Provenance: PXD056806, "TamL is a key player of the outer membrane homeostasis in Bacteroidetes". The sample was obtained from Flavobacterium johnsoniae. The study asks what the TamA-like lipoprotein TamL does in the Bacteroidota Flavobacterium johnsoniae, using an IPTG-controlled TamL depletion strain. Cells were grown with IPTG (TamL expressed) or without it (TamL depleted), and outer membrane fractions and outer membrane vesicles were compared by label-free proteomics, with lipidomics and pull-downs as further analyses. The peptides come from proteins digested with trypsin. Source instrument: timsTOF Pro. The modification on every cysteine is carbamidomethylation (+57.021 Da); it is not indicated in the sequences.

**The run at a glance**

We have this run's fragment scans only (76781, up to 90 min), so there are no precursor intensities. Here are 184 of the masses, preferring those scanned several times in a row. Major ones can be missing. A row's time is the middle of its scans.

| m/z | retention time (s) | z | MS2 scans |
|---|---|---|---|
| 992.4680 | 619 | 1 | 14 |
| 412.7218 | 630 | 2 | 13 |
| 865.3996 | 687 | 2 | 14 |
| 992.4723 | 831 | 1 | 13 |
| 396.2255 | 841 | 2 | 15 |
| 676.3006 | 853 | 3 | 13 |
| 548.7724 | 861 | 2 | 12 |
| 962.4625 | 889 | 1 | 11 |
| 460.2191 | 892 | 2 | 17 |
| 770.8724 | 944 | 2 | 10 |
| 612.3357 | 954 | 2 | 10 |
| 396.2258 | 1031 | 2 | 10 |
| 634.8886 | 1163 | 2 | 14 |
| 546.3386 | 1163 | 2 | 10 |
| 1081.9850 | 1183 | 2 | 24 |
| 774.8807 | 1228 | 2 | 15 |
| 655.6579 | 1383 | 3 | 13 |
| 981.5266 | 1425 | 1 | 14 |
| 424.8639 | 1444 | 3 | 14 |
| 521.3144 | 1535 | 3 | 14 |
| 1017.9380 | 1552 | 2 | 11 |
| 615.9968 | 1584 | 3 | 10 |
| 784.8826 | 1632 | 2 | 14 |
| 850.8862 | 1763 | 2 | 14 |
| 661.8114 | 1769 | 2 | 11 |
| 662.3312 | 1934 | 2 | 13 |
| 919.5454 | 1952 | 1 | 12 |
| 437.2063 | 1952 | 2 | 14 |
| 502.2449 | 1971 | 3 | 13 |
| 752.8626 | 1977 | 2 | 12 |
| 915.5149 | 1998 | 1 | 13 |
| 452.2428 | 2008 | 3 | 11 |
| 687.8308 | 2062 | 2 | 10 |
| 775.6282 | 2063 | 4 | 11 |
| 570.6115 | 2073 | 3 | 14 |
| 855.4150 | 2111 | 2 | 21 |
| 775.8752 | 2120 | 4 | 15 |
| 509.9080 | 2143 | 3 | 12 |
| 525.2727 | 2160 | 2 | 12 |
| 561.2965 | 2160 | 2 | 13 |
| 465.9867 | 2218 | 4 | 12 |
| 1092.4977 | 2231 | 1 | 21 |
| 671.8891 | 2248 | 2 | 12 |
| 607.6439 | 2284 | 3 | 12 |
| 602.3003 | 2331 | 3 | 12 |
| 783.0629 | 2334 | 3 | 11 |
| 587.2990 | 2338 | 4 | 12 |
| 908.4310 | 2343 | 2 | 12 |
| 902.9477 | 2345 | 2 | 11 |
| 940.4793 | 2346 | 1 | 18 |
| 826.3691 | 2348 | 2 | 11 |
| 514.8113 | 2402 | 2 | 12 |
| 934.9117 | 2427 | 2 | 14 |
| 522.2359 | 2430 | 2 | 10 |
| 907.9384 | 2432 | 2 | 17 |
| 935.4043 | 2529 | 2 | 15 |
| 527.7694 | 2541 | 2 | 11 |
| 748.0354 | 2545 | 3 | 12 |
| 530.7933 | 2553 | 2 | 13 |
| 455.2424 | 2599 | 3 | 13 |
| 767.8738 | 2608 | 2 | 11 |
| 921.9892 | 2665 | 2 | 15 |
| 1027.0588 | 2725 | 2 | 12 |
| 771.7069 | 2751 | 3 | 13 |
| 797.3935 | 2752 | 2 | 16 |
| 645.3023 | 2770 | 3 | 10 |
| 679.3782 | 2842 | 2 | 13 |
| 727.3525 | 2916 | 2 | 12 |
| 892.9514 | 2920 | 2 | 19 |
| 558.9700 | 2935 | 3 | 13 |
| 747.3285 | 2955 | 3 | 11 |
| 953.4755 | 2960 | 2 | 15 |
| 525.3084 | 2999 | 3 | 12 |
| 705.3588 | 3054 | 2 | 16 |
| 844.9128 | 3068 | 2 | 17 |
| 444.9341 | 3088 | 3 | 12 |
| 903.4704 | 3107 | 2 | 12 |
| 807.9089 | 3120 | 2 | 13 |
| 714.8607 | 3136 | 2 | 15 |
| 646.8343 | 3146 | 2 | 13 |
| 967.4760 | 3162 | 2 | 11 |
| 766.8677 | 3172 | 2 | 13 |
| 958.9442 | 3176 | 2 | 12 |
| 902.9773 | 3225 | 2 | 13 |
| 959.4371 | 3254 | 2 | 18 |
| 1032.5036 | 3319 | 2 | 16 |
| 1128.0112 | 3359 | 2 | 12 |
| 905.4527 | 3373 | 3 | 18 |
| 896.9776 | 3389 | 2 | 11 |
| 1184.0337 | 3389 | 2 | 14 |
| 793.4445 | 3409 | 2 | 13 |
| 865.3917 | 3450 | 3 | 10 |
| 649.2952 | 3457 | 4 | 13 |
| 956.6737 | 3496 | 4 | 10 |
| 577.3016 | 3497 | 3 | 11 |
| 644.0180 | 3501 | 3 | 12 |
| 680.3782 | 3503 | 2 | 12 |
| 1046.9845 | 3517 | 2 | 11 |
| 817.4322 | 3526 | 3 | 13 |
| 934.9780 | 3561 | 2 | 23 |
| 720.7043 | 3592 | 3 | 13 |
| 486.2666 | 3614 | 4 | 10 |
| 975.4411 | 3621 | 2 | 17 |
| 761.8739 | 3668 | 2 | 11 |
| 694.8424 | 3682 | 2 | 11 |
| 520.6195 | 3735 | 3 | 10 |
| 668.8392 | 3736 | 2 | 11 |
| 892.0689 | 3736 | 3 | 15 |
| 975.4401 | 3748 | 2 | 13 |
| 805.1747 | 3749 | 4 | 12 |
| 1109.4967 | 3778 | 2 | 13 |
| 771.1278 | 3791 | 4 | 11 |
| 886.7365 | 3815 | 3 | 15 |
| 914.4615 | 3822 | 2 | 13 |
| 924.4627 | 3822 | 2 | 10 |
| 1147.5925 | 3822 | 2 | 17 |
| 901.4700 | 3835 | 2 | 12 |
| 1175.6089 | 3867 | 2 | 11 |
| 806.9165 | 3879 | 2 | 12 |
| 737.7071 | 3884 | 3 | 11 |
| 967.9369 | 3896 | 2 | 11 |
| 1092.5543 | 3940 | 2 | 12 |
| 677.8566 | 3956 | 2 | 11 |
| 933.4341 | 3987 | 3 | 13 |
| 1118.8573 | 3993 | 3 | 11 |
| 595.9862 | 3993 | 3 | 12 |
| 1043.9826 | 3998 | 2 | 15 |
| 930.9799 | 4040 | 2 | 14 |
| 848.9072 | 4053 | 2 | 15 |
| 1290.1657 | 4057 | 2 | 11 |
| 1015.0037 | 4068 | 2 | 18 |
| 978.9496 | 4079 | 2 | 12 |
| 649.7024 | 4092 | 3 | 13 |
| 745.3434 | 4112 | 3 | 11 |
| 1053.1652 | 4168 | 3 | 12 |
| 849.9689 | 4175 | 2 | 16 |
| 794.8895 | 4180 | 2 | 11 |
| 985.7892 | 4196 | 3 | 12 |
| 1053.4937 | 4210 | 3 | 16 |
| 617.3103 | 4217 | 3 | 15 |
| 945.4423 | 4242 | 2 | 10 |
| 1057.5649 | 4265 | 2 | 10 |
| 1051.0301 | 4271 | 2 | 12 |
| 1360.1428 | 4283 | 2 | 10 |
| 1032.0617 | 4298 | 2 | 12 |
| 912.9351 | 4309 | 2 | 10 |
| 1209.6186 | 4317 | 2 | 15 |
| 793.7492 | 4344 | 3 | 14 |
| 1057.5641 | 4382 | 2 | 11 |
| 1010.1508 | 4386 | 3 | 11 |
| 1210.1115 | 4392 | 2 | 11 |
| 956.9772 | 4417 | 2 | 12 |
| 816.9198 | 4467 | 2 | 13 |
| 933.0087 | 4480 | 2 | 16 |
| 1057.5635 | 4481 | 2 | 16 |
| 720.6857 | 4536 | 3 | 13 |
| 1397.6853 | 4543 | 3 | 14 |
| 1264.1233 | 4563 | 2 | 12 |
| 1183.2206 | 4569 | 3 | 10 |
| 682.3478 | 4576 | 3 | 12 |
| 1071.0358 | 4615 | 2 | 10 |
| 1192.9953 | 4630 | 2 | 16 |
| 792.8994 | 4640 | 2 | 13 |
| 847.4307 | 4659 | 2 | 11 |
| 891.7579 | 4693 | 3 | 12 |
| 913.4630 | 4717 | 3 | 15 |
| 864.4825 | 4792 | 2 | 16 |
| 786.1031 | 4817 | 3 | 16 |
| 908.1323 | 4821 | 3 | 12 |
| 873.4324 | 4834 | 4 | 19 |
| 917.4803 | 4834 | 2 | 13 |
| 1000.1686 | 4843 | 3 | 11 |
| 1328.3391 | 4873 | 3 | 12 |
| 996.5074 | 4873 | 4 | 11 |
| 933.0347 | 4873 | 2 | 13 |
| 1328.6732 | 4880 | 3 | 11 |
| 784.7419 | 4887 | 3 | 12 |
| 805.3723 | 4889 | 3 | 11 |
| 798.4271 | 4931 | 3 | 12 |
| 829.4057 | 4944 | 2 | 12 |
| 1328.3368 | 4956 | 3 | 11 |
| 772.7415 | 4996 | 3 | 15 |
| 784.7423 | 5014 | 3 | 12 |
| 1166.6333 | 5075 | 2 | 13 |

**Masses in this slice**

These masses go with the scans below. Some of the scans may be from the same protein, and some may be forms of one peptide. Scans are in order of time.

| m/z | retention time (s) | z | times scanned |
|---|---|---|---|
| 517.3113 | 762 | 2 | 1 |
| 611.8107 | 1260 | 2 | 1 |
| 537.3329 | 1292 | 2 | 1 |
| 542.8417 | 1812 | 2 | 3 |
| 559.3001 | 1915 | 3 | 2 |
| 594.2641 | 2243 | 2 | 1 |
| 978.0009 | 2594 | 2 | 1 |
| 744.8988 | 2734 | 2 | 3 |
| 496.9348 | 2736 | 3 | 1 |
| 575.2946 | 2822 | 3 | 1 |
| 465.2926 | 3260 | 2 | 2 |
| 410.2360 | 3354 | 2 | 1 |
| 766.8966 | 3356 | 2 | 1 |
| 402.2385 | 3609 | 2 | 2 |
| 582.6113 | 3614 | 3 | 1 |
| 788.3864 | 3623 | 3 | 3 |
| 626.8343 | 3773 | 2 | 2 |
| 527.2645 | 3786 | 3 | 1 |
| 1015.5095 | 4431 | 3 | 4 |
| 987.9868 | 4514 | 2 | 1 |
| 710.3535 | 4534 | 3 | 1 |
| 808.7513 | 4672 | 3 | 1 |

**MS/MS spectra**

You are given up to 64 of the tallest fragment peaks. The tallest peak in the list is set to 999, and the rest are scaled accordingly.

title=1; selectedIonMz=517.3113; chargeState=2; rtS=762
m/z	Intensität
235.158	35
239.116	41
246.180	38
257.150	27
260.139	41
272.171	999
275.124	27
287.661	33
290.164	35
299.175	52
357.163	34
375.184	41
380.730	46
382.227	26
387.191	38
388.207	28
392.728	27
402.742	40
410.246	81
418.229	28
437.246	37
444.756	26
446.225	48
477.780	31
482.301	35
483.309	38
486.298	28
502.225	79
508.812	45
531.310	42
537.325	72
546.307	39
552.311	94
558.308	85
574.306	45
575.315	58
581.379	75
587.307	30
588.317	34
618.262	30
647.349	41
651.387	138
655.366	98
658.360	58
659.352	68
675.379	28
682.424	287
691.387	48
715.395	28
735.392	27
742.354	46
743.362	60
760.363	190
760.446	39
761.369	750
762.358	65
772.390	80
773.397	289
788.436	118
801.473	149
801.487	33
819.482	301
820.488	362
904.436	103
Potential peptides:
1. TIHTVVHVK: 99%
Annotated peaks:
246.180,y2
410.246,y7^2
482.301,y4
552.311,b5
581.379,y5
651.387,b6
682.424,y6
760.446,a7
788.436,b7
801.473,y7-H2O
819.482,y7

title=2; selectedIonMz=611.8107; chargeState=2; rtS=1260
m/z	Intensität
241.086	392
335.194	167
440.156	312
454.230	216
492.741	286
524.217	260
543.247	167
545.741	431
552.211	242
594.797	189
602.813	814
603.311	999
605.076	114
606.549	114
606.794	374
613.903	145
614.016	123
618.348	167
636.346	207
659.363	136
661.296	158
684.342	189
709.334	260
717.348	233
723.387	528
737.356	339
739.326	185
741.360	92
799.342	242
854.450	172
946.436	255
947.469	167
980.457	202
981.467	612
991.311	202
Potential peptides:
1. QLEESTSLTSK: 90%
Annotated peaks:
335.194,y3
602.813,precursor-H2O^2
603.311,precursor-H2O^2 isotope
618.348,y6-H2O
636.346,y6
723.387,y7
981.467,y9

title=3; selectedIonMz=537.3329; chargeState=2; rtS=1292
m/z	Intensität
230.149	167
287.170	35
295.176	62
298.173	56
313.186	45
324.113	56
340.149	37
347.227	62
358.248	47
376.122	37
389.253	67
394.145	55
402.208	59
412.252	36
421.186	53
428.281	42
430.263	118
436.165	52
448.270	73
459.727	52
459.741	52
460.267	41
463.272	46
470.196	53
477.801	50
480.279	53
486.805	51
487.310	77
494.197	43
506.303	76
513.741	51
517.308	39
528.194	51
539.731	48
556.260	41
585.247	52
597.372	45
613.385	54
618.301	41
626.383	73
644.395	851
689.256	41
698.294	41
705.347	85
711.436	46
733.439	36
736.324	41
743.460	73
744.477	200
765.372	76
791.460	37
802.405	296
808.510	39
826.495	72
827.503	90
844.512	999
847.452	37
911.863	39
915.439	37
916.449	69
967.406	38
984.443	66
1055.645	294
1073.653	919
Potential peptides:
1. TKTVPVTLSK: 99%
Annotated peaks:
230.149,b2
298.173,internal-TVP
313.186,b3-H2O
347.227,y3
412.252,b4-H2O
430.263,b4
448.270,y4
477.801,y9-H2O^2
486.805,y9^2
626.383,b6
644.395,y6
743.460,y7
826.495,y8-H2O
844.512,y8
1073.653,precursor

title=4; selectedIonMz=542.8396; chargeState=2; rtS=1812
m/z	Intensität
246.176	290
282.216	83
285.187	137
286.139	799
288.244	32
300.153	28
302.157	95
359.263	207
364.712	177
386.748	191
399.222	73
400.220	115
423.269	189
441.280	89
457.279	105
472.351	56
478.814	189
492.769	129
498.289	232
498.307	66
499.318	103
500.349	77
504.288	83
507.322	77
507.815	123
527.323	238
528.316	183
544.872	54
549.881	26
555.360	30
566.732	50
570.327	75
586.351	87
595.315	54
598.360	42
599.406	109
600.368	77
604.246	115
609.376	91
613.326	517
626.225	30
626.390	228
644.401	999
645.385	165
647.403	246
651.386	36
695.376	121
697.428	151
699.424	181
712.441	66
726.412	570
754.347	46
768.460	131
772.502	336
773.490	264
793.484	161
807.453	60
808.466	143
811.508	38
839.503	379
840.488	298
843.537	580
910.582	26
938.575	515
Potential peptides:
1. AGLAKGDIIVK: 99%
Annotated peaks:
246.176,y2
285.187,y5-H2O^2
286.139,internal-GDI
359.263,y3
386.748,y7^2
399.222,internal-GDII
423.269,b5-H2O
441.280,b5
472.351,y4
478.814,y9^2
498.307,b6
507.322,y10^2
595.315,b7-H2O
613.326,b7
626.390,y6-H2O
644.401,y6
726.412,b8
772.502,y7
811.508,a9
839.503,b9
843.537,y8
910.582,a10
938.575,b10

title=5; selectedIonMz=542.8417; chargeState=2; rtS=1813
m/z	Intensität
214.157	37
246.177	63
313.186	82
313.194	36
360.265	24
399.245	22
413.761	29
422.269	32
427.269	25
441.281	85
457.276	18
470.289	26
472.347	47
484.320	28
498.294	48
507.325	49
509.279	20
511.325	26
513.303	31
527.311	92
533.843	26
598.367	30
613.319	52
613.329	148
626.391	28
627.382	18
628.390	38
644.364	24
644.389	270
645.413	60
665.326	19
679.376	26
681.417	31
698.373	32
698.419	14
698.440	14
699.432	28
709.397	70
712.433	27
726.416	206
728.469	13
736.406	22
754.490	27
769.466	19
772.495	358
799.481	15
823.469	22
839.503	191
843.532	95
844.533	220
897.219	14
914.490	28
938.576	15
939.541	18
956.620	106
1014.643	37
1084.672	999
Same precursor as scan 4 and at about the same time. The peaks in common include that scan's b9, b10, y2, y4, y6, y7, y8 and y10^2.
Potential peptides:
1. AGLAKGDIIVK: 99%
Annotated peaks:
214.157,a3
246.177,y2
313.186,b4
413.761,y8-NH3^2
422.269,y8^2
441.281,b5
470.289,y9-NH3^2
472.347,y4
498.294,b6
507.325,y10^2
533.843,precursor-H2O^2
613.329,b7
626.391,y6-H2O
627.382,y6-NH3
644.389,y6
698.419,a8
709.397,b8-NH3
726.416,b8
754.490,y7-H2O
772.495,y7
839.503,b9
843.532,y8
938.576,b10
956.620,y9
1084.672,precursor

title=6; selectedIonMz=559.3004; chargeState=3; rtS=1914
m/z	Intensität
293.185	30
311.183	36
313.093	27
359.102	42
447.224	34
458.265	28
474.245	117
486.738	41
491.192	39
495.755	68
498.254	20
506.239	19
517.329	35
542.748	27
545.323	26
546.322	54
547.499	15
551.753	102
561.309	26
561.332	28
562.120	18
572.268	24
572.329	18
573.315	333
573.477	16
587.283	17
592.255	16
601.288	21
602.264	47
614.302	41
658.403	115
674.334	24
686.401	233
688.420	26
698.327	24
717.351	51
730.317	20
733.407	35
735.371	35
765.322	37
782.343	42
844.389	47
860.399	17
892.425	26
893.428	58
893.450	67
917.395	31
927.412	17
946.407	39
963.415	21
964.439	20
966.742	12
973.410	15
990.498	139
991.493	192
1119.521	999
Potential peptides:
1. GRPYVIPCSEKLEK: 99%
Annotated peaks:
311.183,b3
447.224,y7^2
458.265,internal-SEKL
474.245,b4
486.738,y8-H2O^2
495.755,y8^2
517.329,y4
545.323,a5
573.315,b5
602.264,internal-PCSEK
658.403,a6
686.401,b6
733.407,y6
893.450,y7
990.498,y8

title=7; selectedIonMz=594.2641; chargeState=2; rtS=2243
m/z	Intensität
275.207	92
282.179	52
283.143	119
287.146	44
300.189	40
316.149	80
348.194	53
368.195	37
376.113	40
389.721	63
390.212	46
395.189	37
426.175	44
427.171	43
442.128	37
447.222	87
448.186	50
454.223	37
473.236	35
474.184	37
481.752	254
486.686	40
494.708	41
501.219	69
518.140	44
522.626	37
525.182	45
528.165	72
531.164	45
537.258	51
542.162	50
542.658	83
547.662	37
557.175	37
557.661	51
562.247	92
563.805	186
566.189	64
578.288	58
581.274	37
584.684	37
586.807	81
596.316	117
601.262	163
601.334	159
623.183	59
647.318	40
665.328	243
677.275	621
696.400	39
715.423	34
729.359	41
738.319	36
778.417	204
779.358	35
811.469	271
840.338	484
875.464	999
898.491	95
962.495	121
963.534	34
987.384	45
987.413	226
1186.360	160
Potential peptides:
1. SLFYDDNDAK: 99%
Annotated peaks:
316.149,y3-NH3
348.194,b3
447.222,y4
562.247,y5
677.275,y6
840.338,y7
987.413,y8

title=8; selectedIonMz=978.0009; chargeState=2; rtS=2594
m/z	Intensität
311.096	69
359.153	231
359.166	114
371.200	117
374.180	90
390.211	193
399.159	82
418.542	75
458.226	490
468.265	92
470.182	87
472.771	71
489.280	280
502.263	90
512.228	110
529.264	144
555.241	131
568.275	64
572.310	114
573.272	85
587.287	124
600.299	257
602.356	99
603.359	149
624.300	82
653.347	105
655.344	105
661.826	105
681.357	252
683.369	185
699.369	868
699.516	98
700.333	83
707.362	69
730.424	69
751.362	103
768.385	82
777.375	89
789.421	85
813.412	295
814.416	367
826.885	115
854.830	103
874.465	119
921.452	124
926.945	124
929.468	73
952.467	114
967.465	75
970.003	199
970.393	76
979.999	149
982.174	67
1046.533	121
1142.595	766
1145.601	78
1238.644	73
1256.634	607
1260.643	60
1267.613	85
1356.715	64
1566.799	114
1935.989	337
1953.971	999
Potential peptides:
1. IQTDAAVNPGNSGGALVNTR: 99%
Annotated peaks:
390.211,y3
458.226,b4
489.280,y4
529.264,b5
600.299,b6
602.356,y5
681.357,b7-H2O
699.369,b7
730.424,y7
813.412,b8
874.465,y9
921.452,y19^2
1142.595,y12
1238.644,y13-H2O
1256.634,y13

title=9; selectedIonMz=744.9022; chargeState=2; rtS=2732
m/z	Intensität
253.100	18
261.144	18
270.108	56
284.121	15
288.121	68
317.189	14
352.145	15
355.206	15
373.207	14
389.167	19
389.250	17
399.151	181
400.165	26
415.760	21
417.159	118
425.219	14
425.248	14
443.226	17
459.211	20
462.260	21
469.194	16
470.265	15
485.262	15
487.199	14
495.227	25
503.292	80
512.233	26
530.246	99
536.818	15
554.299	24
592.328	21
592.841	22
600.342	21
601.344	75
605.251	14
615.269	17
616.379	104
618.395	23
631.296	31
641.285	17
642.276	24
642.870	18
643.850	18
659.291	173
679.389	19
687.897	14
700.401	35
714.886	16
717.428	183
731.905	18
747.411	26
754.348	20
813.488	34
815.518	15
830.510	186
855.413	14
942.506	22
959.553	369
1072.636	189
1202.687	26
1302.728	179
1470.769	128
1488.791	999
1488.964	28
Potential peptides:
1. DATEIEITLNNKK: 99%
Annotated peaks:
270.108,b3-H2O
288.121,b3
389.167,a4
389.250,y3
399.151,b4-H2O
415.760,y7^2
417.159,b4
443.226,internal-TLNN
485.262,internal-EIEI
503.292,y4
512.233,b5-H2O
530.246,b5
536.818,y9^2
601.344,y10^2
616.379,y5
631.296,a6
641.285,b6-H2O
642.870,y11-H2O^2
659.291,b6
700.401,y6-NH3
717.428,y6
813.488,y7-NH3
830.510,y7
855.413,b8-H2O
959.553,y8
1072.636,y9
1302.728,y11
1488.791,precursor

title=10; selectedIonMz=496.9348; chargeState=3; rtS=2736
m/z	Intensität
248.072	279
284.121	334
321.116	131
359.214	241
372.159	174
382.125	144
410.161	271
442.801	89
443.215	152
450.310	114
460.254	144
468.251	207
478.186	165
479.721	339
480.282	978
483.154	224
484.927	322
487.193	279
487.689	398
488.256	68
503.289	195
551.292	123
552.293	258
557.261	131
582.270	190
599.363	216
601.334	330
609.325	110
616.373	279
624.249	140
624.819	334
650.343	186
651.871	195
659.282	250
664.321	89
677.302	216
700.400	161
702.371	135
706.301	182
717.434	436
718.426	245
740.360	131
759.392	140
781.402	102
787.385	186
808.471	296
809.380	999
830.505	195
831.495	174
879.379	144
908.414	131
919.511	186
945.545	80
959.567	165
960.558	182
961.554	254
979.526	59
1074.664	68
Same neutral mass as scan 9, in a different charge state and at about the same time. Shared peaks include that scan's b6, y4, y5, y6, y7, y8 and y10^2.
Potential peptides:
1. DATEIEITLNNKK: 99%
Annotated peaks:
359.214,y6^2
480.282,y8^2
503.289,y4
601.334,y10^2
616.373,y5
651.871,y11^2
659.282,b6
700.400,y6-NH3
717.434,y6
830.505,y7
959.567,y8

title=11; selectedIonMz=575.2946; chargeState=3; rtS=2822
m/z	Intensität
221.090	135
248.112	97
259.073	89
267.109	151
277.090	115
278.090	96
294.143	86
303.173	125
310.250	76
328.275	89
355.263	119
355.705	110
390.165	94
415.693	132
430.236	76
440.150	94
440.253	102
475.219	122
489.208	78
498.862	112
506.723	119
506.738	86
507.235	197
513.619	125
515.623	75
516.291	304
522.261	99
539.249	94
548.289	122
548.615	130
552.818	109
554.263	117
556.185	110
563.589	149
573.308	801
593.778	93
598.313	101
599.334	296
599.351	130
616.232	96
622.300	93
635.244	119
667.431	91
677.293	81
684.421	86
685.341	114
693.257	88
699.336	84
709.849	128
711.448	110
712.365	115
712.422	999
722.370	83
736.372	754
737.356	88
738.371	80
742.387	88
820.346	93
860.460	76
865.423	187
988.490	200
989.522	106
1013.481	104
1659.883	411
Potential peptides:
1. KIIEDIM(+15.99)EYGNVQR: 99%
Annotated peaks:
221.090,internal-YG
303.173,y2
390.165,internal-IM(+15.99)E
430.236,b7^2
440.150,internal-M(+15.99)EY
506.723,y8^2
516.291,y4
554.263,y9-H2O^2
573.308,y5
599.334,b5
712.422,b6
736.372,y6
865.423,y7
988.490,b8

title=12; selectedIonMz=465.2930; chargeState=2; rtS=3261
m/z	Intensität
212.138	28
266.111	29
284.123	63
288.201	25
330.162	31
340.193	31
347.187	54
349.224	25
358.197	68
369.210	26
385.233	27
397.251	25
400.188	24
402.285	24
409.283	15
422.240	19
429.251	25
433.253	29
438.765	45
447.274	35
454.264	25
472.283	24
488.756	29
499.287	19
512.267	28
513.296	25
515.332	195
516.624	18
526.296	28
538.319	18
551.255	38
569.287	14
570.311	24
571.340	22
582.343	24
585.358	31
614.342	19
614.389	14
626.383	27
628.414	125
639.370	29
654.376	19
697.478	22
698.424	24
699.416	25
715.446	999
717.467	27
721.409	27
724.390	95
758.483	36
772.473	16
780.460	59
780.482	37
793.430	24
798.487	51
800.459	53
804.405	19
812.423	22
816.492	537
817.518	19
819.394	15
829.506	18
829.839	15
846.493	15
Potential peptides:
1. LTSLNIIR: 99%
Annotated peaks:
288.201,y2
349.224,y6-H2O^2
397.251,b4-H2O
512.267,b5-NH3
515.332,y4
628.414,y5
698.424,y6-NH3
715.446,y6
798.487,y7-H2O
816.492,y7

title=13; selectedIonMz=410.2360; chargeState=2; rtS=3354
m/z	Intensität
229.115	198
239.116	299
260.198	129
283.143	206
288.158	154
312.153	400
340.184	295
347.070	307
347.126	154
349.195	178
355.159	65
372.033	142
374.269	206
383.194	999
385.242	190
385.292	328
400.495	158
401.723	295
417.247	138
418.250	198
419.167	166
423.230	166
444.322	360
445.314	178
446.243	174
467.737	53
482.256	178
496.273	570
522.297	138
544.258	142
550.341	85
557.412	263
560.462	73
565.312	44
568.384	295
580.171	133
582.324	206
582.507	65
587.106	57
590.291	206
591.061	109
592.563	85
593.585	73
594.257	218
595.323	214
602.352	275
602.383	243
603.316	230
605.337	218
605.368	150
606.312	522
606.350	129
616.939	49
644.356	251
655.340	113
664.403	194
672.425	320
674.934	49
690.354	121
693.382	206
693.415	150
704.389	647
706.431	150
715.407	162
Potential peptides:
1. M(+15.99)DIALLK: 90%
Annotated peaks:
260.198,y2
312.153,b3-CH4SO
383.194,b4-CH4SO
401.723,precursor-NH3^2
444.322,y4
496.273,b5-CH4SO
557.412,y5
655.340,b6-H2O
672.425,y6

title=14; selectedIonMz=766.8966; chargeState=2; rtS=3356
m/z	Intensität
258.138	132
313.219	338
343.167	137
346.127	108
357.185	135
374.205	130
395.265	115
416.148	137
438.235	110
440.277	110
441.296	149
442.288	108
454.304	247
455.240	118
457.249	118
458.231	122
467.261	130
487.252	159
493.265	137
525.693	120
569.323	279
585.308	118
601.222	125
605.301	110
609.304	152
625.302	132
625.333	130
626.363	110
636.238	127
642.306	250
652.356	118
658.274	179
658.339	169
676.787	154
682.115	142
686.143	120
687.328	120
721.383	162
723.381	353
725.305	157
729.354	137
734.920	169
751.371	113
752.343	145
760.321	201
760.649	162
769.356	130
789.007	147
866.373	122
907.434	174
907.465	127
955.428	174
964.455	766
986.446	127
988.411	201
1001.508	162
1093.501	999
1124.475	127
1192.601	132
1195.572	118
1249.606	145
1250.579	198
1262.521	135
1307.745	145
Potential peptides:
1. GILGVEGGELN(+0.98)STASK: 80%
Annotated peaks:
493.265,y5
569.323,b6
625.302,y13^2
721.383,y7
907.434,y9
964.455,y10
1093.501,y11
1249.606,y13

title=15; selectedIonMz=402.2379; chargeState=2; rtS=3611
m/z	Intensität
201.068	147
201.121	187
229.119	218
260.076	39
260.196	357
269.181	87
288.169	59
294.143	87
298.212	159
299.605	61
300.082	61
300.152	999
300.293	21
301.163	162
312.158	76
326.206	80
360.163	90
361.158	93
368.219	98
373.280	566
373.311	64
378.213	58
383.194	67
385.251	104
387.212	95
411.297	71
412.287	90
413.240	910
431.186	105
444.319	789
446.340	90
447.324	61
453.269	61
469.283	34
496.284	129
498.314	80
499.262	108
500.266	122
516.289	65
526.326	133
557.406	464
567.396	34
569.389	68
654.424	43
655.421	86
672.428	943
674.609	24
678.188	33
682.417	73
Compared with scan 13, the neutral mass is about 16.00 Da lighter. The peaks in common include scan 13's y2, y4, y5 and y6.
Potential peptides:
1. MDIALLK: 99%
Annotated peaks:
260.196,y2
298.212,internal-IAL
360.163,b3
373.280,y3
411.297,internal-IALL
413.240,internal-DIAL
444.319,y4
557.406,y5
654.424,y6-H2O
672.428,y6

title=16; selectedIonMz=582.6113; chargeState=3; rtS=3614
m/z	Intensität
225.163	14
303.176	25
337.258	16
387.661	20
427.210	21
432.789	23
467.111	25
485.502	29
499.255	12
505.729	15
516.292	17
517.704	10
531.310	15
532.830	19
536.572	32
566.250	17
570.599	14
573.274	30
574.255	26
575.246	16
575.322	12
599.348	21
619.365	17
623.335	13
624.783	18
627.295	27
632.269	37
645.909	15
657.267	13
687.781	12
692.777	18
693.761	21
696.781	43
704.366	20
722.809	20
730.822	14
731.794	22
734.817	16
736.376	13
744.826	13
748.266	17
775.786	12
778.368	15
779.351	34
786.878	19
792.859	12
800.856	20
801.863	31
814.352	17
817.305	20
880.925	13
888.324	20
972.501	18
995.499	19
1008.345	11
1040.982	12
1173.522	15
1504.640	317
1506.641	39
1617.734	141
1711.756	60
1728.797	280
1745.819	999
Against scan 11, this peptide measures about 21.95 Da heavier. Shared peaks include that scan's b5, y2, y4 and y6. Shifted by that mass, divided by the ion's charge: that scan's y8^2 to 517.704.
Potential peptides:
1. KIIEDIMEYGNVQR and a calcium ion in place of two protons (+37.947 Da), position not fixed by the fragments: 90%
Annotated peaks:
225.163,b2-NH3
303.176,y2
337.258,b3-H2O
499.255,y4-NH3
505.729,b8^2
516.292,y4
517.704,y8^2
574.255,y9^2
599.348,b5
687.781,y11-NH3^2
736.376,y6
800.856,y13-NH3^2
1173.522,b9
1504.640,y12
1617.734,y13
1745.819,precursor

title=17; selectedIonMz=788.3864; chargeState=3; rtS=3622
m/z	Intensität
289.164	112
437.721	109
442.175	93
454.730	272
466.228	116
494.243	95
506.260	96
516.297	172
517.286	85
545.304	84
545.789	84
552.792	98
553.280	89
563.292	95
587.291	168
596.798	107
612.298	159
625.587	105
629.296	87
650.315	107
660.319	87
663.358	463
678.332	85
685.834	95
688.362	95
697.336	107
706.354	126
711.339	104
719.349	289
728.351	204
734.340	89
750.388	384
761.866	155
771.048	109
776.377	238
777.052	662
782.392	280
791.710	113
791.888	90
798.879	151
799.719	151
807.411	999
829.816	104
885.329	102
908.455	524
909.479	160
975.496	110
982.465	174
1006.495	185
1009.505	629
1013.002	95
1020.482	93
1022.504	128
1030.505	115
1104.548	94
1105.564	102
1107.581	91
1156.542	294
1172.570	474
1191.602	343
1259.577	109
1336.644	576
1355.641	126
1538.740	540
Potential peptides:
1. KPFETTATEVSYTTGSFNLNR: 90%
Annotated peaks:
289.164,y2
454.730,y8^2
494.243,b9-H2O^2
516.297,y4
552.792,b10^2
587.291,b11-H2O^2
663.358,y5
719.349,b13-H2O^2
728.351,b13^2
750.388,y6
782.392,precursor-H2O^3
798.879,b15-NH3^2
807.411,y7
908.455,y8
1009.505,y9
1104.548,b10
1172.570,y10
1191.602,b11
1259.577,y11
1336.644,b12-H2O
1538.740,b14-H2O

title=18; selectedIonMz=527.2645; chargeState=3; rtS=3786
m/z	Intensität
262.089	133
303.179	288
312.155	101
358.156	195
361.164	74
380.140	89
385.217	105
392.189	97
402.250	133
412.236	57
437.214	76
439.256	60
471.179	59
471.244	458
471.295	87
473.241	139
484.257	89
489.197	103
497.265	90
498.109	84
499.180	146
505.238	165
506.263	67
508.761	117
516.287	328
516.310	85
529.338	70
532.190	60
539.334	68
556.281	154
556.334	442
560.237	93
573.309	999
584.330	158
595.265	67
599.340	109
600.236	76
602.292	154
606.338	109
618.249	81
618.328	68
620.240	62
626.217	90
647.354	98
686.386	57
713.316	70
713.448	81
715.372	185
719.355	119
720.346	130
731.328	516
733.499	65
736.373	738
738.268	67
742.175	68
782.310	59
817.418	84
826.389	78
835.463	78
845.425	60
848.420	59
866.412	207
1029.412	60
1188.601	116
Compared with scan 11, this peptide measures about 144.09 Da lighter. Shared peaks include scan 11's y2, y4, y5 and y6.
Potential peptides:
1. IIEDIMEYGNVQR: 99%
Annotated peaks:
303.179,y2
385.217,y3-NH3
402.250,y3
471.244,b4
516.287,y4
556.281,y5-NH3
556.334,a5
573.309,y5
584.330,b5
715.372,b6
719.355,y6-NH3
736.373,y6
826.389,b7-H2O

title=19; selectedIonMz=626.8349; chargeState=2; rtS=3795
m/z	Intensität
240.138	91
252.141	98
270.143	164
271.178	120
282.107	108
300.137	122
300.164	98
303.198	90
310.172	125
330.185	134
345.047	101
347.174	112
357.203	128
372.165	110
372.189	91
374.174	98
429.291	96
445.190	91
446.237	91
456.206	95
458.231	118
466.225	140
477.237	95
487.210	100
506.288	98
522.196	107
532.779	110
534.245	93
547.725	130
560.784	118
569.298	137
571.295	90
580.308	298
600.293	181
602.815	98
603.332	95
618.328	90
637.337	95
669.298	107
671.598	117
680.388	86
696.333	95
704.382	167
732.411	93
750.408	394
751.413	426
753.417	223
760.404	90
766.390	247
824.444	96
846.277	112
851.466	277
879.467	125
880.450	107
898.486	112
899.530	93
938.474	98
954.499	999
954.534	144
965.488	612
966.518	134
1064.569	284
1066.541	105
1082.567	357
Potential peptides:
1. GLGAGFGINYVGK: 90%
Annotated peaks:
303.198,y3
580.308,y5
618.328,precursor-NH3^2
750.408,y7
880.450,y8-NH3
954.499,y9
1082.567,y11

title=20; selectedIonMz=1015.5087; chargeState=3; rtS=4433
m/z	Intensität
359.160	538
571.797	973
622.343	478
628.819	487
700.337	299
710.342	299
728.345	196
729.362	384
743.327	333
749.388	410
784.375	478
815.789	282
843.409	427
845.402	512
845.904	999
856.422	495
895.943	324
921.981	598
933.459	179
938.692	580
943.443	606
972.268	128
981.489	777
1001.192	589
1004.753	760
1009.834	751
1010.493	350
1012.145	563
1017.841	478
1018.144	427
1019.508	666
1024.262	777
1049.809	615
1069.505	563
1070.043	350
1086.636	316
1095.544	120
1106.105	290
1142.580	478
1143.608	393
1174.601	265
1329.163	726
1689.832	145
Potential peptides:
1. NLDQSGIQSFIQTDAAVNPGNSGGALVNTR: 60%
Annotated peaks:
571.797,y12^2
628.819,y13^2
710.342,b7-H2O
728.345,b7
749.388,y16^2
856.422,b8
943.443,b9
1009.834,precursor-NH3^3
1142.580,y12
1689.832,b16

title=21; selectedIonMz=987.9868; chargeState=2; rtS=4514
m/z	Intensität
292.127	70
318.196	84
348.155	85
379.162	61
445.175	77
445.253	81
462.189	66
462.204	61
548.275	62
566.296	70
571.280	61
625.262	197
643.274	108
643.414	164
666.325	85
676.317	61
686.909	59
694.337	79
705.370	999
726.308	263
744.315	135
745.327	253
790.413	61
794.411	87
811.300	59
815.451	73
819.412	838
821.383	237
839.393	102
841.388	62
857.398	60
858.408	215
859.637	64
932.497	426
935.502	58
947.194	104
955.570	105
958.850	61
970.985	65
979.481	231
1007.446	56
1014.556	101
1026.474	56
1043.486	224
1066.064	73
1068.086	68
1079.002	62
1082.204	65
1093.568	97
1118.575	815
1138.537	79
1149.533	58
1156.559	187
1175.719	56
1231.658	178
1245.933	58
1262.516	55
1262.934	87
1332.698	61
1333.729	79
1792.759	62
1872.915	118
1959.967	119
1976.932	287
Potential peptides:
1. SYQTYTLWLNPYQAAR: 99%
Annotated peaks:
379.162,b3
445.253,y4
462.204,b4-H2O
625.262,b5-H2O
643.274,b5
705.370,y6
726.308,b6-H2O
744.315,b6
819.412,y7
839.393,b7-H2O
857.398,b7
932.497,y8
979.481,precursor-NH3^2
1043.486,b8
1118.575,y9
1156.559,b9
1231.658,y10
1332.698,y11

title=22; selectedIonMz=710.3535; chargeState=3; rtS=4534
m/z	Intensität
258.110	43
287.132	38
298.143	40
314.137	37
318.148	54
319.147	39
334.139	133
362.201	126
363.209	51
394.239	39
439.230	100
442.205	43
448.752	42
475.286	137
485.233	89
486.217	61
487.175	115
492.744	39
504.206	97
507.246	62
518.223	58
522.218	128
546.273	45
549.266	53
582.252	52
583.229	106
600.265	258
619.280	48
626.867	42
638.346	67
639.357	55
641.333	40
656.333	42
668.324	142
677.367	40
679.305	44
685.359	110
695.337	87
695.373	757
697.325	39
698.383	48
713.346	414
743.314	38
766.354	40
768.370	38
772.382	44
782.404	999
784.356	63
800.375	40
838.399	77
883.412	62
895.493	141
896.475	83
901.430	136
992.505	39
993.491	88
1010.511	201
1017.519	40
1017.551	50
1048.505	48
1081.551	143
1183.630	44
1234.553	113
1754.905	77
Potential peptides:
1. LDEQNISTFADLSGYINTK: 99%
Annotated peaks:
258.110,internal-EQ
334.139,internal-FAD
362.201,y3
475.286,y4
485.233,internal-EQNI
486.217,b4
487.175,internal-DEQN
582.252,b5-H2O
583.229,b5-NH3
600.265,b5
638.346,y5
656.333,y12-H2O^2
677.367,y6-H2O
695.337,b6-H2O
695.373,y6
713.346,b6
772.382,a7
782.404,y7
800.375,b7
883.412,b8-H2O
895.493,y8
901.430,b8
992.505,y9-H2O
993.491,y9-NH3
1010.511,y9
1048.505,b9
1081.551,y10
1234.553,b11

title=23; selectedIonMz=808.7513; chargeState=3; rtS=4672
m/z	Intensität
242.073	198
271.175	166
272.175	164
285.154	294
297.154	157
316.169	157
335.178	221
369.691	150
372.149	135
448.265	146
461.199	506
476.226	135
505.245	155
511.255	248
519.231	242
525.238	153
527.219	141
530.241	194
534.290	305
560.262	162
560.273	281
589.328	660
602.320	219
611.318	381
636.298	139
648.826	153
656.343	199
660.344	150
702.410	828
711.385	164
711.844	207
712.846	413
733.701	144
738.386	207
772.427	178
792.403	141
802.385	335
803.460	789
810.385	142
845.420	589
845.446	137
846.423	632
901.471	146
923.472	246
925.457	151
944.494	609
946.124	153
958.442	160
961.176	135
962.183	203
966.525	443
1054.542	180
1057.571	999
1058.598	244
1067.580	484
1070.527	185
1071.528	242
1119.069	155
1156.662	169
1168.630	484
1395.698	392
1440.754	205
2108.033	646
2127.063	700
Potential peptides:
1. AVGAPENVANFWTTYTLQNTVK: 90%
Annotated peaks:
285.154,internal-NVA
511.255,internal-PENVA
534.290,y9^2
589.328,y5
702.410,y6
738.386,b8
792.403,b9-NH3
803.460,y7
923.472,b10
966.525,y8
1054.542,y18-H2O^2
1067.580,y9
1070.527,b11
1071.528,b11 isotope
1119.069,y20-NH3^2
1168.630,y10
2108.033,y18-H2O
Likely interfering peptide: ASSSQVLVFSYIGMK [z=2] - b5 461.199, y7 845.420, y8 944.494, y9 1057.571

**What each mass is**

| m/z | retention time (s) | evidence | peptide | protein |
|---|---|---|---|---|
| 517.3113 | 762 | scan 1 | TIHTVVHVK | Peptidase, subfamily S1B unassigned peptidases (A5FP10) |
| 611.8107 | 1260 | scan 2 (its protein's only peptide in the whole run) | QLEESTSLTSK | Glycerol acyltransferase (A0A1J7BV97) (rests on one peptide) |
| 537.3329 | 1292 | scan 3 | TKTVPVTLSK | Peptidase, subfamily S1B unassigned peptidases (A5FP10) |
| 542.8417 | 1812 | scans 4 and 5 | AGLAKGDIIVK | Peptidase, subfamily S1B unassigned peptidases (A5FP10) |
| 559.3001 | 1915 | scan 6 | GRPYVIPCSEKLEK | Uridine phosphorylase (A5FG12) |
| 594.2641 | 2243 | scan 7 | SLFYDDNDAK | TonB-dependent siderophore receptor (A5FHL1) |
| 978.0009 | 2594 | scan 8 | IQTDAAVNPGNSGGALVNTR | Peptidase, subfamily S1B unassigned peptidases (A5FP10) |
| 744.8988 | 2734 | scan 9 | DATEIEITLNNKK | Peptidase, subfamily S1B unassigned peptidases (A5FP10) |
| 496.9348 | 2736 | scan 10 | DATEIEITLNNKK | Peptidase, subfamily S1B unassigned peptidases (A5FP10) |
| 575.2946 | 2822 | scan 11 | KIIEDIM(+15.99)EYGNVQR | Peptidase, subfamily S1B unassigned peptidases (A5FP10) |
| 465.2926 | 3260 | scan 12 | LTSLNIIR | Uridine phosphorylase (A5FG12) |
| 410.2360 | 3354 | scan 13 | M(+15.99)DIALLK | Peptidase, subfamily S1B unassigned peptidases (A5FP10) |
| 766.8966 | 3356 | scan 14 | GILGVEGGELN(+0.98)STASK (uncertain) | Peptidase, subfamily S1B unassigned peptidases (A5FP10), if the peptide is right |
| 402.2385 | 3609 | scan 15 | MDIALLK | Peptidase, subfamily S1B unassigned peptidases (A5FP10) |
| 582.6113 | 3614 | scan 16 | KIIEDIMEYGNVQR, carrying a calcium ion in place of two protons (+37.947 Da) at an undetermined site | Peptidase, subfamily S1B unassigned peptidases (A5FP10) |
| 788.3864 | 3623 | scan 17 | KPFETTATEVSYTTGSFNLNR | TonB-dependent siderophore receptor (A5FHL1) |
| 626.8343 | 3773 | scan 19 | GLGAGFGINYVGK | TonB-dependent siderophore receptor (A5FHL1) |
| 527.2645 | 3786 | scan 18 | IIEDIMEYGNVQR | Peptidase, subfamily S1B unassigned peptidases (A5FP10) |
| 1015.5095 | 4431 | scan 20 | NLDQSGIQSFIQTDAAVNPGNSGGALVNTR (uncertain) | Peptidase, subfamily S1B unassigned peptidases (A5FP10), if the peptide is right |
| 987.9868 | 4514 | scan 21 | SYQTYTLWLNPYQAAR | TonB-dependent siderophore receptor (A5FHL1) |
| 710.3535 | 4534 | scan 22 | LDEQNISTFADLSGYINTK | Peptidase, subfamily S1B unassigned peptidases (A5FP10) |
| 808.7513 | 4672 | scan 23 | AVGAPENVANFWTTYTLQNTVK | TonB-dependent siderophore receptor (A5FHL1) |

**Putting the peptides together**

- Scans 1, 3, 4, 5, 8, 9, 10, 11, 13, 15, 16, 18 and 22: 9 peptides of Peptidase, subfamily S1B unassigned peptidases (Fjoh_0019, A5FP10). These scans cover residues 67-75, 125-137, 150-156, 214-233, 264-277, 317-346 and 362-371 of its 466 residues. Scans 14 and 20 may belong here too.
- Scans 6 and 12: 2 peptides of Uridine phosphorylase (Fjoh_2837, A5FG12). These scans cover residues 105-112 and 169-182 of its 289 residues.
- Scans 7, 17, 19, 21 and 23: 5 peptides of TonB-dependent siderophore receptor (Fjoh_2284, A5FHL1). These scans cover residues 244-264, 356-365, 399-414 and 670-704 of its 767 residues.